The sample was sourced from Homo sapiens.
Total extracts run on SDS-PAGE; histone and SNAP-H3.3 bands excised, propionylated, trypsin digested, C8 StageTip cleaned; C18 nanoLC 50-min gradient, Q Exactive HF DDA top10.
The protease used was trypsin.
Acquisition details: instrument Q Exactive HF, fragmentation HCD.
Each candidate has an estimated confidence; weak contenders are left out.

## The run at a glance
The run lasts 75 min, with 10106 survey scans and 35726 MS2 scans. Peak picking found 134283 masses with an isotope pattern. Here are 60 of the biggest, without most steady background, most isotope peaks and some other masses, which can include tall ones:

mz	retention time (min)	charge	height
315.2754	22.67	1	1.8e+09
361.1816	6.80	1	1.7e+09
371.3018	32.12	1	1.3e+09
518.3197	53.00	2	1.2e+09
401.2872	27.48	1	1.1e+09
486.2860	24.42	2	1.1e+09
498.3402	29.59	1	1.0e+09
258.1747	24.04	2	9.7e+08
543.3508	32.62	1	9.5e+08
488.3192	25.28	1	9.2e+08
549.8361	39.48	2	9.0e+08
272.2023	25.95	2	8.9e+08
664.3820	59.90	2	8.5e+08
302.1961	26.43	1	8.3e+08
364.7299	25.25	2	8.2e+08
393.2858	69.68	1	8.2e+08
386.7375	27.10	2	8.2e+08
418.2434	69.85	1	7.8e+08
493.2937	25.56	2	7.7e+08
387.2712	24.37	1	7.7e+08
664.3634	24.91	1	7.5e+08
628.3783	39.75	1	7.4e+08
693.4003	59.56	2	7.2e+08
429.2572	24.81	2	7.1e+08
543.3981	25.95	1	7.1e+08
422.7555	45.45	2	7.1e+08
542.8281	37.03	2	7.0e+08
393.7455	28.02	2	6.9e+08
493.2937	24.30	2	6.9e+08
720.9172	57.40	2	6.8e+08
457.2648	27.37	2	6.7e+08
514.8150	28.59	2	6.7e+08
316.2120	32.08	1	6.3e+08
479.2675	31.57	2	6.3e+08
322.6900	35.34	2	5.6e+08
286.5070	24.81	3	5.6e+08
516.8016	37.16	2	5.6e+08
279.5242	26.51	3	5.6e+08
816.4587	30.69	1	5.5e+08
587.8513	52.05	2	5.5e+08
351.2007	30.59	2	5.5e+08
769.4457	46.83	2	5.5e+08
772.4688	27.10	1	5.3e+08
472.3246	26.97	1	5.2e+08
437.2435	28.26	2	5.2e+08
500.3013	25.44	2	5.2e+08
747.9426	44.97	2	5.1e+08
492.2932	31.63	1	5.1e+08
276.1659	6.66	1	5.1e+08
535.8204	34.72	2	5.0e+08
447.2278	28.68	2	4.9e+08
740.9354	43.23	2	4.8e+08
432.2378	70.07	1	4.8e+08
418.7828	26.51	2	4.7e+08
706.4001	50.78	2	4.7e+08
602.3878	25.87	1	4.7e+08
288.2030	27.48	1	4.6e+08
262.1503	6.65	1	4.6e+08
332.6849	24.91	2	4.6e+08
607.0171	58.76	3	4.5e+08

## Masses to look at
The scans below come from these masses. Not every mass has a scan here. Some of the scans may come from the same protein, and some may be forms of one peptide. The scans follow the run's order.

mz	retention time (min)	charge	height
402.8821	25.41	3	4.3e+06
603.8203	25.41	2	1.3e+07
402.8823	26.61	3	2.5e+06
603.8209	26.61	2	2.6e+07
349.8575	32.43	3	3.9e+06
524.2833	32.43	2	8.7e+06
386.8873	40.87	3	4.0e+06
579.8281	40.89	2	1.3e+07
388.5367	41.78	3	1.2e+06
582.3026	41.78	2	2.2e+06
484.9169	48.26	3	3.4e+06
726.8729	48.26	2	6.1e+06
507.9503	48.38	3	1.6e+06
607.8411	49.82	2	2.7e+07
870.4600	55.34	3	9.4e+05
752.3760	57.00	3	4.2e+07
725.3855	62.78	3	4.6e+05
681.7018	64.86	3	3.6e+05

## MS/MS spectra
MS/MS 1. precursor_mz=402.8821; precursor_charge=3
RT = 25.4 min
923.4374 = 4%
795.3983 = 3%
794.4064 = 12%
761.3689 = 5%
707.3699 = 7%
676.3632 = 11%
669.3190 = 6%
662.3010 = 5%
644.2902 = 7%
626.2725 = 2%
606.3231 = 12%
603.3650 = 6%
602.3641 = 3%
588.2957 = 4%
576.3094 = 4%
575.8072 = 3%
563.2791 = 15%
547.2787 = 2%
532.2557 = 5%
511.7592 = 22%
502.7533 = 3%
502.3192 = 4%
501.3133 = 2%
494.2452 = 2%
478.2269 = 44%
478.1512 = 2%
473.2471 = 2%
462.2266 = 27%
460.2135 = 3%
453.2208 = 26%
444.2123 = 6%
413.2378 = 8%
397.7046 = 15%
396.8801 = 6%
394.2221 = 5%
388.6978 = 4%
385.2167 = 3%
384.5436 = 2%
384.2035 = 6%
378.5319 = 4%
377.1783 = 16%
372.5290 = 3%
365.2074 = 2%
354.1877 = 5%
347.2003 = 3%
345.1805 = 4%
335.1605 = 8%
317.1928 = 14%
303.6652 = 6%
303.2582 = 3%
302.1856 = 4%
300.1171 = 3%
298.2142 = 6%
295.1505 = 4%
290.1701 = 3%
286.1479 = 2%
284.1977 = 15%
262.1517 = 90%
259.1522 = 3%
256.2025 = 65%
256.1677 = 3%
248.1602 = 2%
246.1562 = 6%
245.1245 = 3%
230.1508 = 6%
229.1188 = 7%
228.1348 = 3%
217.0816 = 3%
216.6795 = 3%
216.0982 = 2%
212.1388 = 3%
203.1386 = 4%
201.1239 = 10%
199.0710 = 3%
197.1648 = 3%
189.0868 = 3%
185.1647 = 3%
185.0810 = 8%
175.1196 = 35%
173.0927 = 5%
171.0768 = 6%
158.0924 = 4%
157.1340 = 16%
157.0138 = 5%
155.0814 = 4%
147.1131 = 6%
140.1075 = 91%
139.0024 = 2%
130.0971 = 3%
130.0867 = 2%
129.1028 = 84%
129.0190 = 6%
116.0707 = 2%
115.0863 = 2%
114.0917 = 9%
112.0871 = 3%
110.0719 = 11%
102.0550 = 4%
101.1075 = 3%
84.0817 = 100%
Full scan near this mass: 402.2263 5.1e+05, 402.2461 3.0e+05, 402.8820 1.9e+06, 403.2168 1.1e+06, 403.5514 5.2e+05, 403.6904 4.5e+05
First choice: K(+56.03)VESTKTDSR
Certainty: strong
Next best: n/a
Source protein: Peptidyl-prolyl cis-trans isomerase B (PPIB, P23284)
Peak labels:
84.0817,immonium K-NH3
101.1075,immonium K
102.0550,immonium E
112.0871,immonium R-NH3
157.1340,a1+
158.0924,y1-NH3+
171.0768,internal ST-H2O
175.1196,y1+
189.0868,internal ST
199.0710,internal ES-H2O
201.1239,internal VE-CO
212.1388,internal TK-H2O
217.0816,internal ES
229.1188,internal VE
230.1508,internal TK
245.1245,y2-NH3+
256.2025,a2+
262.1517,y2+
284.1977,b2+
295.1505,y5-NH3++
303.6652,y5++
345.1805,y6-H2O++
354.1877,y6++
365.2074,b6++
377.1783,y3+
388.6978,y7-H2O++
396.8801,p-H2O+++
397.7046,y7++
413.2378,b3+
453.2208,y8-H2O++
460.2135,y4-H2O+
462.2266,y8++
473.2471,b8++
478.2269,y4+
502.7533,y9-H2O++
511.7592,y9++
606.3231,y5+
707.3699,y6+
794.4064,y7+
923.4374,y8+

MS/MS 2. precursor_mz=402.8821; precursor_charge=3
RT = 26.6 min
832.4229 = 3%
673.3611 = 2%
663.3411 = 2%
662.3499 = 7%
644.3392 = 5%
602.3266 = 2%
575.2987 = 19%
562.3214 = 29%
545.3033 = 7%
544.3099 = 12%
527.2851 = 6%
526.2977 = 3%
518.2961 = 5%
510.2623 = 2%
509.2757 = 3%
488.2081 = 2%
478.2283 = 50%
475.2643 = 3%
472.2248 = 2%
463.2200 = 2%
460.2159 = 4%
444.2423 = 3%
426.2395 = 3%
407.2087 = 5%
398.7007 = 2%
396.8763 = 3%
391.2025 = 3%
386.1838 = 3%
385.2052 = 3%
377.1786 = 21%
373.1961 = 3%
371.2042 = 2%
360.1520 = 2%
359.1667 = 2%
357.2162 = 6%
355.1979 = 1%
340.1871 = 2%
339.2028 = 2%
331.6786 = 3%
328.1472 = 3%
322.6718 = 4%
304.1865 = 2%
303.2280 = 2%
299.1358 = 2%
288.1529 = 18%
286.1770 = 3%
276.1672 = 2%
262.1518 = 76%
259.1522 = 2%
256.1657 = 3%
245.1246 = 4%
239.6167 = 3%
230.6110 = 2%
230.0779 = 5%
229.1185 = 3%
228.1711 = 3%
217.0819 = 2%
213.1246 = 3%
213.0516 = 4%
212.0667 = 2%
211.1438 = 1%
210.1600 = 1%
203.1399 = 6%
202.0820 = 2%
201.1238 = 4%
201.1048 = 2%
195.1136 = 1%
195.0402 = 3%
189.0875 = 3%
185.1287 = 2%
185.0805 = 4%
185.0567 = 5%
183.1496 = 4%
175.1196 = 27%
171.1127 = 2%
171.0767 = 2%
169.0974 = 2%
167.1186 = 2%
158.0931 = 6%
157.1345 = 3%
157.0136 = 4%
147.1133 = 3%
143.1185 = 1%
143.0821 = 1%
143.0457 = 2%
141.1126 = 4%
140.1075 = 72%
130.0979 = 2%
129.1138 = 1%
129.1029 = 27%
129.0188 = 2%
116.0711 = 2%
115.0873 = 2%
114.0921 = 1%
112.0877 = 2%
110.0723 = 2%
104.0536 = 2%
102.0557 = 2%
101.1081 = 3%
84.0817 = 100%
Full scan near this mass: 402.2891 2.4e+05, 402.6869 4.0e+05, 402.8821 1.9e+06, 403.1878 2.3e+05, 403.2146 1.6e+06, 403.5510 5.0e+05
Same precursor as scan 1. A modification may sit on another residue here, which would move the fragments between the two sites. Recurring here: that scan's y1+, y2+, y3+ and y4+.
First choice: KVESTK(+56.03)TDSR
Certainty: strong
Next best: n/a
Source protein: Peptidyl-prolyl cis-trans isomerase B (PPIB, P23284)
Peak labels:
84.0817,immonium K-NH3
101.1081,a1+
102.0557,immonium E
112.0877,immonium R-NH3
129.1138,immonium R
158.0931,y1-NH3+
175.1196,y1+
210.1600,b2-H2O+
211.1438,b2-NH3+
228.1711,b2+
230.6110,y4-H2O++
239.6167,y4++
245.1246,y2-NH3+
262.1518,y2+
322.6718,y5-H2O++
331.6786,y5++
339.2028,b3-H2O+
340.1871,b3-NH3+
357.2162,b3+
359.1667,y3-H2O+
360.1520,y3-NH3+
373.1961,y6-H2O++
377.1786,y3+
396.8763,p-H2O+++
426.2395,b4-H2O+
444.2423,b4+
460.2159,y4-H2O+
478.2283,y4+
527.2851,b5-H2O+
644.3392,y5-H2O+
662.3499,y5+
832.4229,y7-H2O+

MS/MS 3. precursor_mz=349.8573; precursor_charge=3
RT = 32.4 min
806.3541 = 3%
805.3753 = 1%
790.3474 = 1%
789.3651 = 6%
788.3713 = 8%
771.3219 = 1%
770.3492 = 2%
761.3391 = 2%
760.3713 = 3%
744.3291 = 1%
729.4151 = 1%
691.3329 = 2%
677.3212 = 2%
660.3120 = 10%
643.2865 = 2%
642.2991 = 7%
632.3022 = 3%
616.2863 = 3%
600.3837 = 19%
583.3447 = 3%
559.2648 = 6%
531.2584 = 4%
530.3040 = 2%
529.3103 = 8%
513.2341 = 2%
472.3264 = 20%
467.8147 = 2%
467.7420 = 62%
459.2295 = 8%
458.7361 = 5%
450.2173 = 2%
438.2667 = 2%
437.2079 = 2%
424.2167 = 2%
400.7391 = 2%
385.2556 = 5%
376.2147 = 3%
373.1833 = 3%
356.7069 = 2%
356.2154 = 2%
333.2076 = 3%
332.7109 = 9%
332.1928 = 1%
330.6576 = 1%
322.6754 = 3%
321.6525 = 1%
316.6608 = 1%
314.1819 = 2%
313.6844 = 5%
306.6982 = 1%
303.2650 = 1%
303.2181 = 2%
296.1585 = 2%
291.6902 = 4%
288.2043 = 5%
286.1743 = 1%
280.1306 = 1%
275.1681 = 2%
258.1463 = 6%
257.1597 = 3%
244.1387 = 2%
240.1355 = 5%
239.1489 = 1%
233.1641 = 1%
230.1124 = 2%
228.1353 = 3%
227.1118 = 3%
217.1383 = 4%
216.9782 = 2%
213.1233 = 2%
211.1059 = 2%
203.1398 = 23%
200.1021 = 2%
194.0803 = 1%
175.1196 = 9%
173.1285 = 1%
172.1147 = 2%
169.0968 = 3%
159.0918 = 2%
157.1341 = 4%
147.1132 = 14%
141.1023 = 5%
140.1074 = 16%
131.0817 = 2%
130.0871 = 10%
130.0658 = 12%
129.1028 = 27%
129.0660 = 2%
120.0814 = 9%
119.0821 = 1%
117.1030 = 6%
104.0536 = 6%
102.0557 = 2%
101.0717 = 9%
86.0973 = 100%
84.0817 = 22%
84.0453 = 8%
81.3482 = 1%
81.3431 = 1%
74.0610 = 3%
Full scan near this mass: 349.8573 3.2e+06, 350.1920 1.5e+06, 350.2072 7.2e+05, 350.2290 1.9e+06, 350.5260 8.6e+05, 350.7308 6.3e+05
First choice: ISREWTQK
Certainty: strong
Next best: n/a
Source protein: Ubiquitin-conjugating enzyme E2 D3 (UBE2D3, P61077)
Peak labels:
74.0610,y1++
86.0973,immonium L/I
130.0871,y1-NH3+
147.1132,y1+
159.0918,immonium W
173.1285,a2+
257.1597,y2-H2O+
258.1463,y2-NH3+
275.1681,y2+
376.2147,y3+
424.2167,y6++
458.7361,y7-H2O++
459.2295,y7-NH3++
467.7420,y7++
691.3329,y5+

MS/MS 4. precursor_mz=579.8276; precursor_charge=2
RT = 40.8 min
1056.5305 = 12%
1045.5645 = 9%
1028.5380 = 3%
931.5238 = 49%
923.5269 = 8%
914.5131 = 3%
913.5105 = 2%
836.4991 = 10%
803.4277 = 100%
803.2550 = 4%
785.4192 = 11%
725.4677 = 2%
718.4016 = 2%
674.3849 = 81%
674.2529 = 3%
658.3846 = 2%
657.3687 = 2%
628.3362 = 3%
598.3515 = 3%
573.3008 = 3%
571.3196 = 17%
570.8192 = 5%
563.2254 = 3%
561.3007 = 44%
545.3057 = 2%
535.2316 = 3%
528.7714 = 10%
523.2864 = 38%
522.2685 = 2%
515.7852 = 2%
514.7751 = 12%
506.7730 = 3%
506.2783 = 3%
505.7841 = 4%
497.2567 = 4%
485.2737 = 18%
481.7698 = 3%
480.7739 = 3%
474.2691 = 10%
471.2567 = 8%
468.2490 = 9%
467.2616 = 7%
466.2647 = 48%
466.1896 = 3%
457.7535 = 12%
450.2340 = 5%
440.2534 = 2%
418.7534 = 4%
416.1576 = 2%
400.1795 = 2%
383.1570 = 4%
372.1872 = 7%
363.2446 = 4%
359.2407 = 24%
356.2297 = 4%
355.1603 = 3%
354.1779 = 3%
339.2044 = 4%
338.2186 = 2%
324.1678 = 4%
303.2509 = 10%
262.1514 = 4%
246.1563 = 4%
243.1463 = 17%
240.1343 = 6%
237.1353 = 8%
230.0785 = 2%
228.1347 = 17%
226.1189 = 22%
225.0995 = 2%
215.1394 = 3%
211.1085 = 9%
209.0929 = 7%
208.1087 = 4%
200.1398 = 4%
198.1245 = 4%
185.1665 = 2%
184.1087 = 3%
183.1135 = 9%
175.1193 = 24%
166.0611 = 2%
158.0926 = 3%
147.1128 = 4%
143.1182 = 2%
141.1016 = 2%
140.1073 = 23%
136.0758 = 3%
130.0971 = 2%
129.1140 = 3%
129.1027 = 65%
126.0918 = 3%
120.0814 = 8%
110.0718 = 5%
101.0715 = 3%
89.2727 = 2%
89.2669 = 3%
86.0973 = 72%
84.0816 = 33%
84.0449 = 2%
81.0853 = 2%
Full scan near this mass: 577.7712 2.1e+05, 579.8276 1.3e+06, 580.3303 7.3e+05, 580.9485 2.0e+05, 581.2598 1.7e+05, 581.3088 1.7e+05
First choice: INKELSDLAR
Certainty: very strong
Next best: n/a
Source protein: Ubiquitin-conjugating enzyme E2 D3 (UBE2D3, P61077)
Peak labels:
84.0449,immonium E-H2O
84.0816,immonium K-NH3
86.0973,immonium L/I
129.1140,immonium R
158.0926,y1-NH3+
175.1193,y1+
200.1398,a2+
211.1085,b2-NH3+
228.1347,b2+
243.1463,internal NK
246.1563,y2+
338.2186,b3-H2O+
339.2044,b3-NH3+
354.1779,internal NKE-H2O
356.2297,b3+
359.2407,y3+
372.1872,internal NKE
457.7535,y8-NH3++
466.2647,y8++
467.2616,b4-H2O+
468.2490,b4-NH3+
474.2691,y4+
485.2737,b4+
514.7751,y9-NH3++
523.2864,y9++
561.3007,y5+
570.8192,p-H2O++
571.3196,p-NH3++
598.3515,b5+
674.3849,y6+
785.4192,y7-H2O+
803.4277,y7+
931.5238,y8+
1028.5380,y9-NH3+
1045.5645,y9+

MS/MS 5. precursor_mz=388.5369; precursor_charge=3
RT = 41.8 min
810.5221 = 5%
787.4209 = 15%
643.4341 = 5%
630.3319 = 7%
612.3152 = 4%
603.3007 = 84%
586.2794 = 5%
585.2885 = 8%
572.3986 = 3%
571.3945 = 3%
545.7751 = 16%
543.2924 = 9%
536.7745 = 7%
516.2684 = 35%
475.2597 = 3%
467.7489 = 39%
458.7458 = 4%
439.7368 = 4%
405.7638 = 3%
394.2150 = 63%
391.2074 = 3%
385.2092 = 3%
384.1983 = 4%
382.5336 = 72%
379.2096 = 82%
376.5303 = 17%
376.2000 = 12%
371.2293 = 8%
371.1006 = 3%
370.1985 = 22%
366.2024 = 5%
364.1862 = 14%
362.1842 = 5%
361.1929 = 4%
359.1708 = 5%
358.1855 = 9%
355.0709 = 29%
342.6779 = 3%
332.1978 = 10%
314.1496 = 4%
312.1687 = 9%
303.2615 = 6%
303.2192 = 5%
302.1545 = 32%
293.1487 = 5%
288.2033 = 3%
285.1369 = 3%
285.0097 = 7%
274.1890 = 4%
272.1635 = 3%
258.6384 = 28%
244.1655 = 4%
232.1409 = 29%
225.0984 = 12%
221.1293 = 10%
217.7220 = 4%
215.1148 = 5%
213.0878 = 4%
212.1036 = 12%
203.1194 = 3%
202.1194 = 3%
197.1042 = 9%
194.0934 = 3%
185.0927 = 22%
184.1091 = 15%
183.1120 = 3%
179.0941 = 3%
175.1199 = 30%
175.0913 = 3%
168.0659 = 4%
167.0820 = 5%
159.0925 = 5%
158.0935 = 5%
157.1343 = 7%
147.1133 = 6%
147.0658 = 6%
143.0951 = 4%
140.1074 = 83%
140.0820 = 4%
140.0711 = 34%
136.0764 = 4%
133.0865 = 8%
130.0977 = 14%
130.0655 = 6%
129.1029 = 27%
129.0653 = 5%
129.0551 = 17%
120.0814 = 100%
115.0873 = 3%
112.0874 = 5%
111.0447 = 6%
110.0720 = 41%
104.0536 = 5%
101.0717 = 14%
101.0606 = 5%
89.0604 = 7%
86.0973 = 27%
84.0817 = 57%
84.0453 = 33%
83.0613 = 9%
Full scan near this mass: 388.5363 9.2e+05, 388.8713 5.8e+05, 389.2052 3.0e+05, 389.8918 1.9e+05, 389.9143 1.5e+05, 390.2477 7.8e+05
First choice: QTFK(+56.03)SHFGR
Certainty: strong
Next best: n/a
Source protein: Annexin A6 (ANXA6, P08133)
Peak labels:
84.0453,immonium Q-NH3
101.0717,a1+
110.0720,immonium H
112.0874,immonium R-NH3
120.0814,immonium F
158.0935,y1-NH3+
175.1199,y1+
197.1042,internal SH-CO
202.1194,a2+
212.1036,b2-H2O+
213.0878,b2-NH3+
215.1148,y2-NH3+
225.0984,internal SH
232.1409,y2+
244.1655,internal K(+56.03)S-CO
258.6384,y4++
272.1635,internal K(+56.03)S
285.1369,internal HF
293.1487,y5-H2O++
302.1545,y5++
312.1687,y7+++
332.1978,internal FK(+56.03)
359.1708,b3-H2O+
362.1842,y3-NH3+
379.2096,y3+
382.5336,p-H2O+++
384.1983,b6-H2O++
385.2092,y6-H2O++
394.2150,y6++
458.7458,y7-H2O++
467.7489,y7++
516.2684,y4+
543.2924,b4-H2O+
585.2885,y5-H2O+
586.2794,y5-NH3+
603.3007,y5+
630.3319,b5-H2O+
787.4209,y6+

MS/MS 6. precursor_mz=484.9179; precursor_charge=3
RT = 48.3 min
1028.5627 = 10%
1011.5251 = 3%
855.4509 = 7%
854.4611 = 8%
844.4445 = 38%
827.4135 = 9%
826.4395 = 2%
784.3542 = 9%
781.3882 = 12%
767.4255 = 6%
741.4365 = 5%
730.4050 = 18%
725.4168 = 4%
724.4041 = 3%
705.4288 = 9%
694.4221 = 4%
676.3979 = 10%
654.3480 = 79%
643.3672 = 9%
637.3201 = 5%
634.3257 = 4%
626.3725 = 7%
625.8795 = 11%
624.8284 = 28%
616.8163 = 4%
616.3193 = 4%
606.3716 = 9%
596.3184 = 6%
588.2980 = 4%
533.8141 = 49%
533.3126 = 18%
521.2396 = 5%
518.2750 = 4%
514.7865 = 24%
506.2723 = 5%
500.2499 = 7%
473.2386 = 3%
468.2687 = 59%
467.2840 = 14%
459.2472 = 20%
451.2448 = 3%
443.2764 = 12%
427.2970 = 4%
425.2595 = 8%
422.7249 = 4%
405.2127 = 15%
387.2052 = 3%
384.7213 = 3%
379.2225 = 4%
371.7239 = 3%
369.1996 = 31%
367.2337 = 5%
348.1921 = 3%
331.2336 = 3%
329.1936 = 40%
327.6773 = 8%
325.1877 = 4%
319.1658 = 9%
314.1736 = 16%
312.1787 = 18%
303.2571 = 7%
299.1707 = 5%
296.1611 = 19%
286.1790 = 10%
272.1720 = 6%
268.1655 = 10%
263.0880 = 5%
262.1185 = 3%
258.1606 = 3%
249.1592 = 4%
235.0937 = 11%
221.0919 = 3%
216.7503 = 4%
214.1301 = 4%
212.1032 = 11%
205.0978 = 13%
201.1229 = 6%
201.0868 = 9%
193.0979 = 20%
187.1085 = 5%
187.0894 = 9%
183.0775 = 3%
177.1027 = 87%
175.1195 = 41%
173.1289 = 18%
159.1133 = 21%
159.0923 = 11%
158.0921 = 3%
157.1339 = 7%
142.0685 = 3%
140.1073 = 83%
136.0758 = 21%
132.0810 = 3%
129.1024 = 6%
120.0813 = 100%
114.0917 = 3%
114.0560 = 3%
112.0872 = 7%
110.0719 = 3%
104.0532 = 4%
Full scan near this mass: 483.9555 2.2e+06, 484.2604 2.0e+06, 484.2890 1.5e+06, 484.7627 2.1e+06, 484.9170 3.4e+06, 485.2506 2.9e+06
First choice: GFGYK(+56.03)NSK(+56.03)FHR
Certainty: strong
Next best: n/a
Source protein: Peptidyl-prolyl cis-trans isomerase B (PPIB, P23284)
Peak labels:
110.0719,immonium H
112.0872,immonium R-NH3
120.0813,immonium F
136.0758,immonium Y
158.0921,y1-NH3+
175.1195,y1+
177.1027,a2+
187.0894,b2-H2O+
205.0978,b2+
262.1185,b3+
312.1787,y2+
405.2127,internal GYK(+56.03)
422.7249,y6++
459.2472,y3+
506.2723,y7-NH3++
514.7865,y7++
596.3184,y8++
616.3193,y9-NH3++
616.8163,y9-NH3++ iso1
624.8284,y9++
643.3672,y4+
730.4050,y5+
826.4395,y6-H2O+
827.4135,y6-NH3+
844.4445,y6+
1028.5627,y7+

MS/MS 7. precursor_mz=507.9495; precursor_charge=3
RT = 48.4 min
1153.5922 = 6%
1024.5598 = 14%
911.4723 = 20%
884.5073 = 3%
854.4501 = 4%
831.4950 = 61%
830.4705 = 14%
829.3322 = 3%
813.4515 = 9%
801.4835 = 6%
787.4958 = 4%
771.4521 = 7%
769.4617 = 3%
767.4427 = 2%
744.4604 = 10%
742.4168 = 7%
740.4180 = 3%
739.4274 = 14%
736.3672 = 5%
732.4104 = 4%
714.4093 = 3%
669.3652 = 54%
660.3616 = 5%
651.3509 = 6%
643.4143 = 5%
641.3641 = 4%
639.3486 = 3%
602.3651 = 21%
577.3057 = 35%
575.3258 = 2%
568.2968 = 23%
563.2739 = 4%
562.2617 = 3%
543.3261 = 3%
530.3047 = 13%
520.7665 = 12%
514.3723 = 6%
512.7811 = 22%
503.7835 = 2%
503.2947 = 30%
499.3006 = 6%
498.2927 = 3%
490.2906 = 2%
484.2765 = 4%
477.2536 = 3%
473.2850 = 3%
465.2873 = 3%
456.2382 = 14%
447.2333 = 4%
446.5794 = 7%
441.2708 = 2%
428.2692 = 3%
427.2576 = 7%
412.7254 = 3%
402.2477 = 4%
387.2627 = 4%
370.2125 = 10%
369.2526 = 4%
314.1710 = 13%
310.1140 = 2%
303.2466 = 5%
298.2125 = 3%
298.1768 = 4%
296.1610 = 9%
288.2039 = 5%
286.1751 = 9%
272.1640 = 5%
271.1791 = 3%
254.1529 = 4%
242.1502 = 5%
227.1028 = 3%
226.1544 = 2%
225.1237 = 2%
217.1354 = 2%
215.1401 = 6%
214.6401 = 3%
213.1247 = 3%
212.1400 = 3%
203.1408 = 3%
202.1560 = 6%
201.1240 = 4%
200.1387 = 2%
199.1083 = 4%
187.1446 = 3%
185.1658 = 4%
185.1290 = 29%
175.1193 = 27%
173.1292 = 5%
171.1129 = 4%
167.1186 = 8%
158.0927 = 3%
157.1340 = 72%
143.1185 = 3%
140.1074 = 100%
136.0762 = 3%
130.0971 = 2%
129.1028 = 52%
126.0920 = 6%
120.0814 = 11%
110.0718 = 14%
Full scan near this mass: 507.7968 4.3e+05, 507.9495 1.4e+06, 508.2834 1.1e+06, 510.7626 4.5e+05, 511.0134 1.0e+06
First choice: AIK(+56.03)ELGDHVTNLR
Certainty: strong
Next best: n/a
Source protein: Ferritin heavy chain (FTH1, P02794)
Peak labels:
110.0718,immonium H
143.1185,internal LG-CO
157.1340,a2+
158.0927,y1-NH3+
167.1186,b2-H2O+
171.1129,internal LG
173.1292,internal VT-CO
175.1193,y1+
185.1290,b2+
201.1240,internal VT
271.1791,y2-NH3+
286.1751,internal K(+56.03)E-CO
288.2039,y2+
296.1610,internal K(+56.03)E-H2O
298.2125,internal IK(+56.03)
310.1140,internal GDH
314.1710,internal K(+56.03)E
369.2526,b3+
370.2125,y6++
402.2477,y3+
427.2576,internal IK(+56.03)E
446.5794,y11+++
447.2333,y8-H2O++
456.2382,y8++
484.2765,y12+++
498.2927,b4+
503.2947,y4+
512.7811,y9++
568.2968,y10-H2O++
577.3057,y10++
602.3651,y5+
660.3616,y11-H2O++
669.3652,y11++
739.4274,y6+
854.4501,y7+
911.4723,y8+
1024.5598,y9+
1153.5922,y10+

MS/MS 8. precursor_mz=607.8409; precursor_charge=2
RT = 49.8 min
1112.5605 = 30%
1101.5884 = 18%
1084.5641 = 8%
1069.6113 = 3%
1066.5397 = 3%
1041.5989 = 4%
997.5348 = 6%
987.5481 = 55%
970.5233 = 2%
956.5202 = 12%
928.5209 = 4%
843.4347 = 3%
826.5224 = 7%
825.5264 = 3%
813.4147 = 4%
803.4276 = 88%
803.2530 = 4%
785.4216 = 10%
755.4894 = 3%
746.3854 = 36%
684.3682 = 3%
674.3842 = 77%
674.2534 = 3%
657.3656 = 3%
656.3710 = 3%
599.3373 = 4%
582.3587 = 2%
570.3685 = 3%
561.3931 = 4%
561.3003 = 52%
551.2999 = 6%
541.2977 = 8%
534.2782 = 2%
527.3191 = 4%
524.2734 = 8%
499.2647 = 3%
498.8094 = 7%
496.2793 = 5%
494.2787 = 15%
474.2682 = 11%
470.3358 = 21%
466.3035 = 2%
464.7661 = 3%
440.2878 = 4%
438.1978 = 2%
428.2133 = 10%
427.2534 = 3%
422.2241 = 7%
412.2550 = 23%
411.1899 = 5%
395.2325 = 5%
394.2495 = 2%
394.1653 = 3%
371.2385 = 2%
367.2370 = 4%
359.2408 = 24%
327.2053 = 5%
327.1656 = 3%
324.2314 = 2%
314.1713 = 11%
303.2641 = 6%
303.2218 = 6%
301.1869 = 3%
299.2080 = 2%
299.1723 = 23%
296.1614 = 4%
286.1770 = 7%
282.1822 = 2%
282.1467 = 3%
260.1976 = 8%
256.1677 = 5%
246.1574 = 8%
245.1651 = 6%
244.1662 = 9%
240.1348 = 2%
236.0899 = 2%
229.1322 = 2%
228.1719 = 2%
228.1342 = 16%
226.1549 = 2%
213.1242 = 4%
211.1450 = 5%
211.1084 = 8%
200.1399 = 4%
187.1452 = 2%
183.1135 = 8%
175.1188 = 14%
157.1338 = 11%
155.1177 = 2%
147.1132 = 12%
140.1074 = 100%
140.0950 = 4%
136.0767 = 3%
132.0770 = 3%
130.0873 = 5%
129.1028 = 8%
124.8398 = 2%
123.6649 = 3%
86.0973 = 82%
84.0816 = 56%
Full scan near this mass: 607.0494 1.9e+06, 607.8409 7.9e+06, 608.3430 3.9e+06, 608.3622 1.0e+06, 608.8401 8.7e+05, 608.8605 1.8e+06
Compared with scan 4, this peptide measures about 56.03 Da heavier. The peaks in common include that scan's b2+, y1+, y2+, y3+, y4+, y5+, y6+ and y7+. Moved by the same mass, divided by the ion's charge: that scan's b3+ to 412.2550, b4+ to 541.2977, y8+ to 987.5481, y8++ to 494.2787, y9+ to 1101.5884.
First choice: INK(+56.03)ELSDLAR
Certainty: strong
Next best: n/a
Source protein: Ubiquitin-conjugating enzyme E2 D3 (UBE2D3, P61077)
Peak labels:
86.0973,immonium L/I
175.1188,y1+
200.1399,a2+
211.1084,b2-NH3+
228.1342,b2+
229.1322,y2-NH3+
246.1574,y2+
286.1770,internal K(+56.03)E-CO
296.1614,internal K(+56.03)E-H2O
299.1723,internal NK(+56.03)
314.1713,internal K(+56.03)E
359.2408,y3+
394.2495,b3-H2O+
395.2325,b3-NH3+
412.2550,b3+
427.2534,internal K(+56.03)EL
428.2133,internal NK(+56.03)E
474.2682,y4+
494.2787,y8++
524.2734,b4-NH3+
541.2977,b4+
551.2999,y9++
561.3003,y5+
656.3710,y6-H2O+
674.3842,y6+
785.4216,y7-H2O+
803.4276,y7+
970.5233,y8-NH3+
987.5481,y8+
1084.5641,y9-NH3+
1101.5884,y9+

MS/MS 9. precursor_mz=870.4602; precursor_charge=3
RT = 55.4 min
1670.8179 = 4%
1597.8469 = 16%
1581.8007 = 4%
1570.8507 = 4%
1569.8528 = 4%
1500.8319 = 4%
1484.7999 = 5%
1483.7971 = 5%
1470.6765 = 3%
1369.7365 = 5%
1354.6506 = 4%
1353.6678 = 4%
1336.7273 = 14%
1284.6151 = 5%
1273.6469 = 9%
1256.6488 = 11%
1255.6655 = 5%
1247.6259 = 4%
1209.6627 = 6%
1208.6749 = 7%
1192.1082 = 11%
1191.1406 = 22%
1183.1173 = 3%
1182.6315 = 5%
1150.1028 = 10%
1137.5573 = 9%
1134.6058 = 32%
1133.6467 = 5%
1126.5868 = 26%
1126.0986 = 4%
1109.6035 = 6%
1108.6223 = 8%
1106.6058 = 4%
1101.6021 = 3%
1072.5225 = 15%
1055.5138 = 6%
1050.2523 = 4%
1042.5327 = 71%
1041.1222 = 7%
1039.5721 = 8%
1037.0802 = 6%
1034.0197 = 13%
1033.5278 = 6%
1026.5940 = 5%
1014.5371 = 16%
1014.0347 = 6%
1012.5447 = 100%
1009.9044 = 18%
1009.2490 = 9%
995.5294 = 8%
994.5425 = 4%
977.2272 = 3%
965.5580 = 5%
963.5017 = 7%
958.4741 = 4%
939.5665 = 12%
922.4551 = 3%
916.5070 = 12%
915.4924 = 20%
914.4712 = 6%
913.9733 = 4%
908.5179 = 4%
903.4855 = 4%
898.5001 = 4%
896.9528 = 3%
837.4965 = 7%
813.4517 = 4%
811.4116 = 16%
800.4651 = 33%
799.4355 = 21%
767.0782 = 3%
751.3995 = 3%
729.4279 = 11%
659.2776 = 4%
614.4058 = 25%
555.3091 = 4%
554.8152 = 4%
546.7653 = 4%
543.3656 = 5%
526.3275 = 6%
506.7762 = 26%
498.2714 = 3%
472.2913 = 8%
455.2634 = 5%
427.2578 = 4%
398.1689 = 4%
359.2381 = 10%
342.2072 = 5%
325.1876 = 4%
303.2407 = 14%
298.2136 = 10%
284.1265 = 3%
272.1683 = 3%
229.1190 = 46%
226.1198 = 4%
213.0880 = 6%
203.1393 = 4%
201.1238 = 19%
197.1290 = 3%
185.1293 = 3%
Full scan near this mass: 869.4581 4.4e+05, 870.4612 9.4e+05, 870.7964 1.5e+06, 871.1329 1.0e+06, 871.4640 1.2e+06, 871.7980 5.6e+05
First choice: VELK(+56.03)GTVRPANDFNPDADAK(+56.03)ALR
Certainty: strong
Next best: n/a
Source protein: Annexin A6 (ANXA6, P08133)
Peak labels:
185.1293,internal AL
201.1238,a2+
213.0880,internal PD
229.1190,b2+
284.1265,internal PDA
298.2136,internal LK(+56.03)
342.2072,b3+
359.2381,y3+
398.1689,internal PAND
427.2578,internal ELK(+56.03)
498.2714,y9-NH3++
506.7762,y9++
526.3275,b4+
543.3656,y4+
614.4058,y5+
659.2776,internal PANDFN
729.4279,y6+
799.4355,b14++
800.4651,y7+
896.9528,b16-NH3++
913.9733,y16++
914.4712,y16++ iso1
915.4924,y8+
939.5665,b8+
963.5017,y17++
994.5425,y9-H2O+
995.5294,y9-NH3+
1012.5447,y9+
1014.0347,y18++
1033.5278,y19-H2O++
1034.0197,b19++
1042.5327,y19++
1126.0986,y20-NH3++
1126.5868,y10+
1134.6058,y20++
1182.6315,y21-NH3++
1191.1406,y21++
1255.6655,y22++
1256.6488,y11-NH3+
1273.6469,y11+
1336.7273,b12+
1483.7971,b13+
1484.7999,b13+ iso1
1569.8528,a14+
1570.8507,a14+ iso1
1597.8469,b14+
1670.8179,y15+

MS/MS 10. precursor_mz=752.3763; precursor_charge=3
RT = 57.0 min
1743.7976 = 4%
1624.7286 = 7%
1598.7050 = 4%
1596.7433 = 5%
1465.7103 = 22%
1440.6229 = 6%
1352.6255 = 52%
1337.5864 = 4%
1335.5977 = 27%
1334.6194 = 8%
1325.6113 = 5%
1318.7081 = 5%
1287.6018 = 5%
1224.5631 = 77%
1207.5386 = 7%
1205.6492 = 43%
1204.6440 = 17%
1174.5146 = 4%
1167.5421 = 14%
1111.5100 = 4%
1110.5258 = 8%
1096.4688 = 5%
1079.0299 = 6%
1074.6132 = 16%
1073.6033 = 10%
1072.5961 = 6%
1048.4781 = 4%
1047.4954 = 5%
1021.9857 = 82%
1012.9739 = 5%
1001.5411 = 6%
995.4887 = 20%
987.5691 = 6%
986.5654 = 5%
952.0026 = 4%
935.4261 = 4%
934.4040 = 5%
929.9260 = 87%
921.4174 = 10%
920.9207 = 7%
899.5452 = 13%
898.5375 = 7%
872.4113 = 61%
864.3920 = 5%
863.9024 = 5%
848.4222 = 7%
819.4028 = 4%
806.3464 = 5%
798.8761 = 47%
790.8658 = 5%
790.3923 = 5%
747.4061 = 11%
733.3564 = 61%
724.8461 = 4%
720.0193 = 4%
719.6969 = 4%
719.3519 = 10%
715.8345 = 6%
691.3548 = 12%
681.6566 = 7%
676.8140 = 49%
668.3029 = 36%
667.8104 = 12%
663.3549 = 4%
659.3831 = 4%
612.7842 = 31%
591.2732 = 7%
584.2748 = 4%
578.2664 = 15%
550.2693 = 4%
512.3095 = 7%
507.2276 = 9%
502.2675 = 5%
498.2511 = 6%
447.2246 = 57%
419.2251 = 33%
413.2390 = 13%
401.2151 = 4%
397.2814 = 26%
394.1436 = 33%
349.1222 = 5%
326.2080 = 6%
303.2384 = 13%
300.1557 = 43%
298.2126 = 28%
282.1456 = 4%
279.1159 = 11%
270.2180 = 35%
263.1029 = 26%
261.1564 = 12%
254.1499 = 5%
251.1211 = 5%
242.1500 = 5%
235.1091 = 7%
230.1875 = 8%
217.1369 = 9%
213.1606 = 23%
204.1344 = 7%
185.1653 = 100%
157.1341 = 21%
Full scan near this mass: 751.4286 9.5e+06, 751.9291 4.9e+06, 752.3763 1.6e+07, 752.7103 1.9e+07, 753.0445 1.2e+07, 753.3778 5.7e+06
First choice: VIK(+56.03)DFMIQGGDFTRGDGTGGK
Certainty: strong
Next best: n/a
Source protein: Peptidyl-prolyl cis-trans isomerase B (PPIB, P23284)
Peak labels:
185.1653,a2+
204.1344,y2+
213.1606,b2+
235.1091,internal DF-CO
242.1500,internal IQ
251.1211,internal FM-CO
261.1564,y3+
263.1029,internal DF
270.2180,internal IK(+56.03)-CO
279.1159,internal FM
298.2126,internal IK(+56.03)
300.1557,internal K(+56.03)D
394.1436,internal DFM
397.2814,b3+
401.2151,y5-H2O+
413.2390,internal IK(+56.03)D
419.2251,y5+
447.2246,internal K(+56.03)DF
498.2511,y10++
507.2276,internal DFMI
512.3095,b4+
578.2664,internal K(+56.03)DFM
584.2748,y12++
591.2732,y7+
612.7842,y13++
659.3831,b5+
667.8104,y14-H2O++
668.3029,y14-NH3++
676.8140,y14++
681.6566,y19+++
719.3519,y20+++
724.8461,y15-NH3++
733.3564,y15++
798.8761,y16++
848.4222,y9+
863.9024,y17-NH3++
872.4113,y17++
920.9207,y18-H2O++
921.4174,y18-NH3++
929.9260,y18++
995.4887,y10+
1012.9739,y19-H2O++
1021.9857,y19++
1110.5258,y11+
1167.5421,y12+
1207.5386,y13-NH3+
1224.5631,y13+
1334.6194,y14-H2O+
1335.5977,y14-NH3+
1352.6255,y14+
1465.7103,y15+
1596.7433,y16+

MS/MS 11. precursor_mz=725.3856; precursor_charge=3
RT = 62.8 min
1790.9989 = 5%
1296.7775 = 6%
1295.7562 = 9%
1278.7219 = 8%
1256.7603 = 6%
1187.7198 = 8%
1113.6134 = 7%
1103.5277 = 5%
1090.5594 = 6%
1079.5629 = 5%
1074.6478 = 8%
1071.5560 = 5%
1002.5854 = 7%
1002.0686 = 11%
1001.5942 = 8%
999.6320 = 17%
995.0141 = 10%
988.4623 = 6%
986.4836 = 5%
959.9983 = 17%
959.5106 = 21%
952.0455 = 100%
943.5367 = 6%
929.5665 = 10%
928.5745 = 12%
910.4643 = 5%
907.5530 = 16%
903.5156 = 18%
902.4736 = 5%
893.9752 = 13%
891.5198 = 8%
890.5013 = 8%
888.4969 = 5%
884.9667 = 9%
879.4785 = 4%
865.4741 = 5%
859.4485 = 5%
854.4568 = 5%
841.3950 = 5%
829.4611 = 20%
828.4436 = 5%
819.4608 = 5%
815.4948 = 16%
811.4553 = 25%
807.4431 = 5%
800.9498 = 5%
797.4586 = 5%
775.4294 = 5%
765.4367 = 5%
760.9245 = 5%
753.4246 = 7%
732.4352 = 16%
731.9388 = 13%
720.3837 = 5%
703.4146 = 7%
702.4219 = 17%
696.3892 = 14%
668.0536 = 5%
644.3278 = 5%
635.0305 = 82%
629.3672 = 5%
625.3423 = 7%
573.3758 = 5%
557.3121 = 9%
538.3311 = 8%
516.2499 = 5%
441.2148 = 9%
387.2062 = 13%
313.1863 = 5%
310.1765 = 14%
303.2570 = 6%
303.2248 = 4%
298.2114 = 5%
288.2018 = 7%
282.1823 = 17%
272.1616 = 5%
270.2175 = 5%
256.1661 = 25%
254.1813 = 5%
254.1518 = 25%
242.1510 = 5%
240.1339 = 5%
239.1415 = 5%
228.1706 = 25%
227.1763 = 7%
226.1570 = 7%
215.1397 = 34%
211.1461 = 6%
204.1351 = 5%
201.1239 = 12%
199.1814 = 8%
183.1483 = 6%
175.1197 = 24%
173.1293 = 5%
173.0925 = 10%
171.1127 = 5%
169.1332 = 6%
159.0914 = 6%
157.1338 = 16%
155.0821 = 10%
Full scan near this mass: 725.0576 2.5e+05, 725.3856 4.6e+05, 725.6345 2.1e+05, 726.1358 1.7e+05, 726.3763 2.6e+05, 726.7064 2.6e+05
First choice: K(+56.03)AMEGAGTDEKALIEILATR with an M+1 precursor
Certainty: weak
Next best: n/a
Source protein: Annexin A6 (ANXA6, P08133), if the peptide is right
Peak labels:
157.1338,a1+
175.1197,y1+
228.1706,a2+
239.1415,b2-NH3+
256.1661,b2+
298.2114,internal ALI
387.2062,b3+
516.2499,b4+
573.3758,y5+
702.4219,y6+
765.4367,y14++
800.9498,y15++
815.4948,y7+
829.4611,y16++
884.9667,y17-H2O++
893.9752,y17++
928.5745,y8+
959.5106,y18++
995.0141,y19++
999.6320,y9+
1256.7603,y11+

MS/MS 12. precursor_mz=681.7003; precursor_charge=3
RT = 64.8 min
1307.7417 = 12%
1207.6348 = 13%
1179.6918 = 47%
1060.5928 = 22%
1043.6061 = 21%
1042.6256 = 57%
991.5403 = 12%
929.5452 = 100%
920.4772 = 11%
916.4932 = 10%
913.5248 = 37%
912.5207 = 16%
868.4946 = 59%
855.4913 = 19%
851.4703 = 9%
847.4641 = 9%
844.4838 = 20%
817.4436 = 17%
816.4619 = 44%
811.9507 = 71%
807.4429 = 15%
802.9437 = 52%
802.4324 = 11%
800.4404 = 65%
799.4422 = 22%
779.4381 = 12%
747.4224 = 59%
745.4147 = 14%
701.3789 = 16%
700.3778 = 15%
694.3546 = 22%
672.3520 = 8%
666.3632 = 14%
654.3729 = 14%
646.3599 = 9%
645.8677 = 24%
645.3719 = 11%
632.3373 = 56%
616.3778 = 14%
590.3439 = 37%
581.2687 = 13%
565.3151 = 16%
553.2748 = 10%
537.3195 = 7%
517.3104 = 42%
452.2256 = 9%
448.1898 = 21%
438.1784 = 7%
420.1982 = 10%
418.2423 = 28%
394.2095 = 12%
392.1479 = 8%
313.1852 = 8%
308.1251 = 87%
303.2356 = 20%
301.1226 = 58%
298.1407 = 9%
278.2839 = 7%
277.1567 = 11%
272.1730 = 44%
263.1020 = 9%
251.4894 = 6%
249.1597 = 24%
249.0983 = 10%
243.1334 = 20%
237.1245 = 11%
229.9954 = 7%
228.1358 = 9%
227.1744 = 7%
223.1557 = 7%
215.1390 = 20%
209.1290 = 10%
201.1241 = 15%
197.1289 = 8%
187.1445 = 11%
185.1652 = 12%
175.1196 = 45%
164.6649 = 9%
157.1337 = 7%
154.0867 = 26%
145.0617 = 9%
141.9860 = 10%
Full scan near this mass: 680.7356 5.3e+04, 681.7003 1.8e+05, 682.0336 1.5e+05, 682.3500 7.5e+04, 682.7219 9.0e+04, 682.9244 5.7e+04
First choice: SGYIESVQHILK(+56.03)DVSGVR
Certainty: strong
Next best: n/a
Source protein: Mitochondrial genome maintenance exonuclease 1 (MGME1, Q9BQP7)
Peak labels:
145.0617,b2+
175.1196,y1+
215.1390,internal IE-CO
227.1744,internal IL
228.1358,internal VQ
243.1334,internal IE
249.1597,internal YI-CO
277.1567,internal YI
308.1251,b3+
418.2423,y4+
452.2256,internal SVQH
517.3104,y5+
590.3439,y10++
632.3373,y6+
645.3719,y11-H2O++
645.8677,y11-NH3++
654.3729,y11++
747.4224,y13++
799.4422,y7-NH3+
802.9437,y14-H2O++
811.9507,y14++
816.4619,y7+
868.4946,y15++
912.5207,y8-NH3+
929.5452,y8+
1042.6256,y9+
1179.6918,y10+
1307.7417,y11+

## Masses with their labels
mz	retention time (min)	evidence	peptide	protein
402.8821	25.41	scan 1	K(+56.03)VESTKTDSR	PPIB
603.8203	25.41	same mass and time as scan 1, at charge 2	K(+56.03)VESTKTDSR	PPIB
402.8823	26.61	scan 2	KVESTK(+56.03)TDSR	PPIB
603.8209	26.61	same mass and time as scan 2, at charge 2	KVESTK(+56.03)TDSR	PPIB
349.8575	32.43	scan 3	ISREWTQK	UBE2D3
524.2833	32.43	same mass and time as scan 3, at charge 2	ISREWTQK	UBE2D3
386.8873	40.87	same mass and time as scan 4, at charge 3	INKELSDLAR	UBE2D3
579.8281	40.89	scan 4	INKELSDLAR	UBE2D3
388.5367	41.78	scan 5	QTFK(+56.03)SHFGR	ANXA6
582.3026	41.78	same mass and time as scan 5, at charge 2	QTFK(+56.03)SHFGR	ANXA6
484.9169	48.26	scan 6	GFGYK(+56.03)NSK(+56.03)FHR	PPIB
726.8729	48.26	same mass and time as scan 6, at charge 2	GFGYK(+56.03)NSK(+56.03)FHR	PPIB
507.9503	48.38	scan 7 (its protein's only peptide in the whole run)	AIK(+56.03)ELGDHVTNLR	FTH1 (rests on one peptide)
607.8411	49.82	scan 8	INK(+56.03)ELSDLAR	UBE2D3
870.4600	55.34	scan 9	VELK(+56.03)GTVRPANDFNPDADAK(+56.03)ALR	ANXA6
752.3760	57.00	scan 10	VIK(+56.03)DFMIQGGDFTRGDGTGGK	PPIB
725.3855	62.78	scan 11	K(+56.03)AMEGAGTDEKALIEILATR with an M+1 precursor (only a guess)	ANXA6, if the peptide is right
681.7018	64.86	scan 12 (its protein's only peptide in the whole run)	SGYIESVQHILK(+56.03)DVSGVR	MGME1 (rests on one peptide)

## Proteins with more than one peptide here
- Scans 1, 2, 6 and 10: 3 peptides of Peptidyl-prolyl cis-trans isomerase B (PPIB, P23284). These scans cover residues 85-116 and 181-190 of its 216 residues.
- Scans 3, 4 and 8: 2 peptides of Ubiquitin-conjugating enzyme E2 D3 (UBE2D3, P61077). These scans cover residues 6-15 and 137-144 of its 147 residues.
- Scans 5 and 9: 2 peptides of Annexin A6 (ANXA6, P08133). These scans cover residues 351-373 and 403-411 of its 673 residues. Scan 11 may belong here too.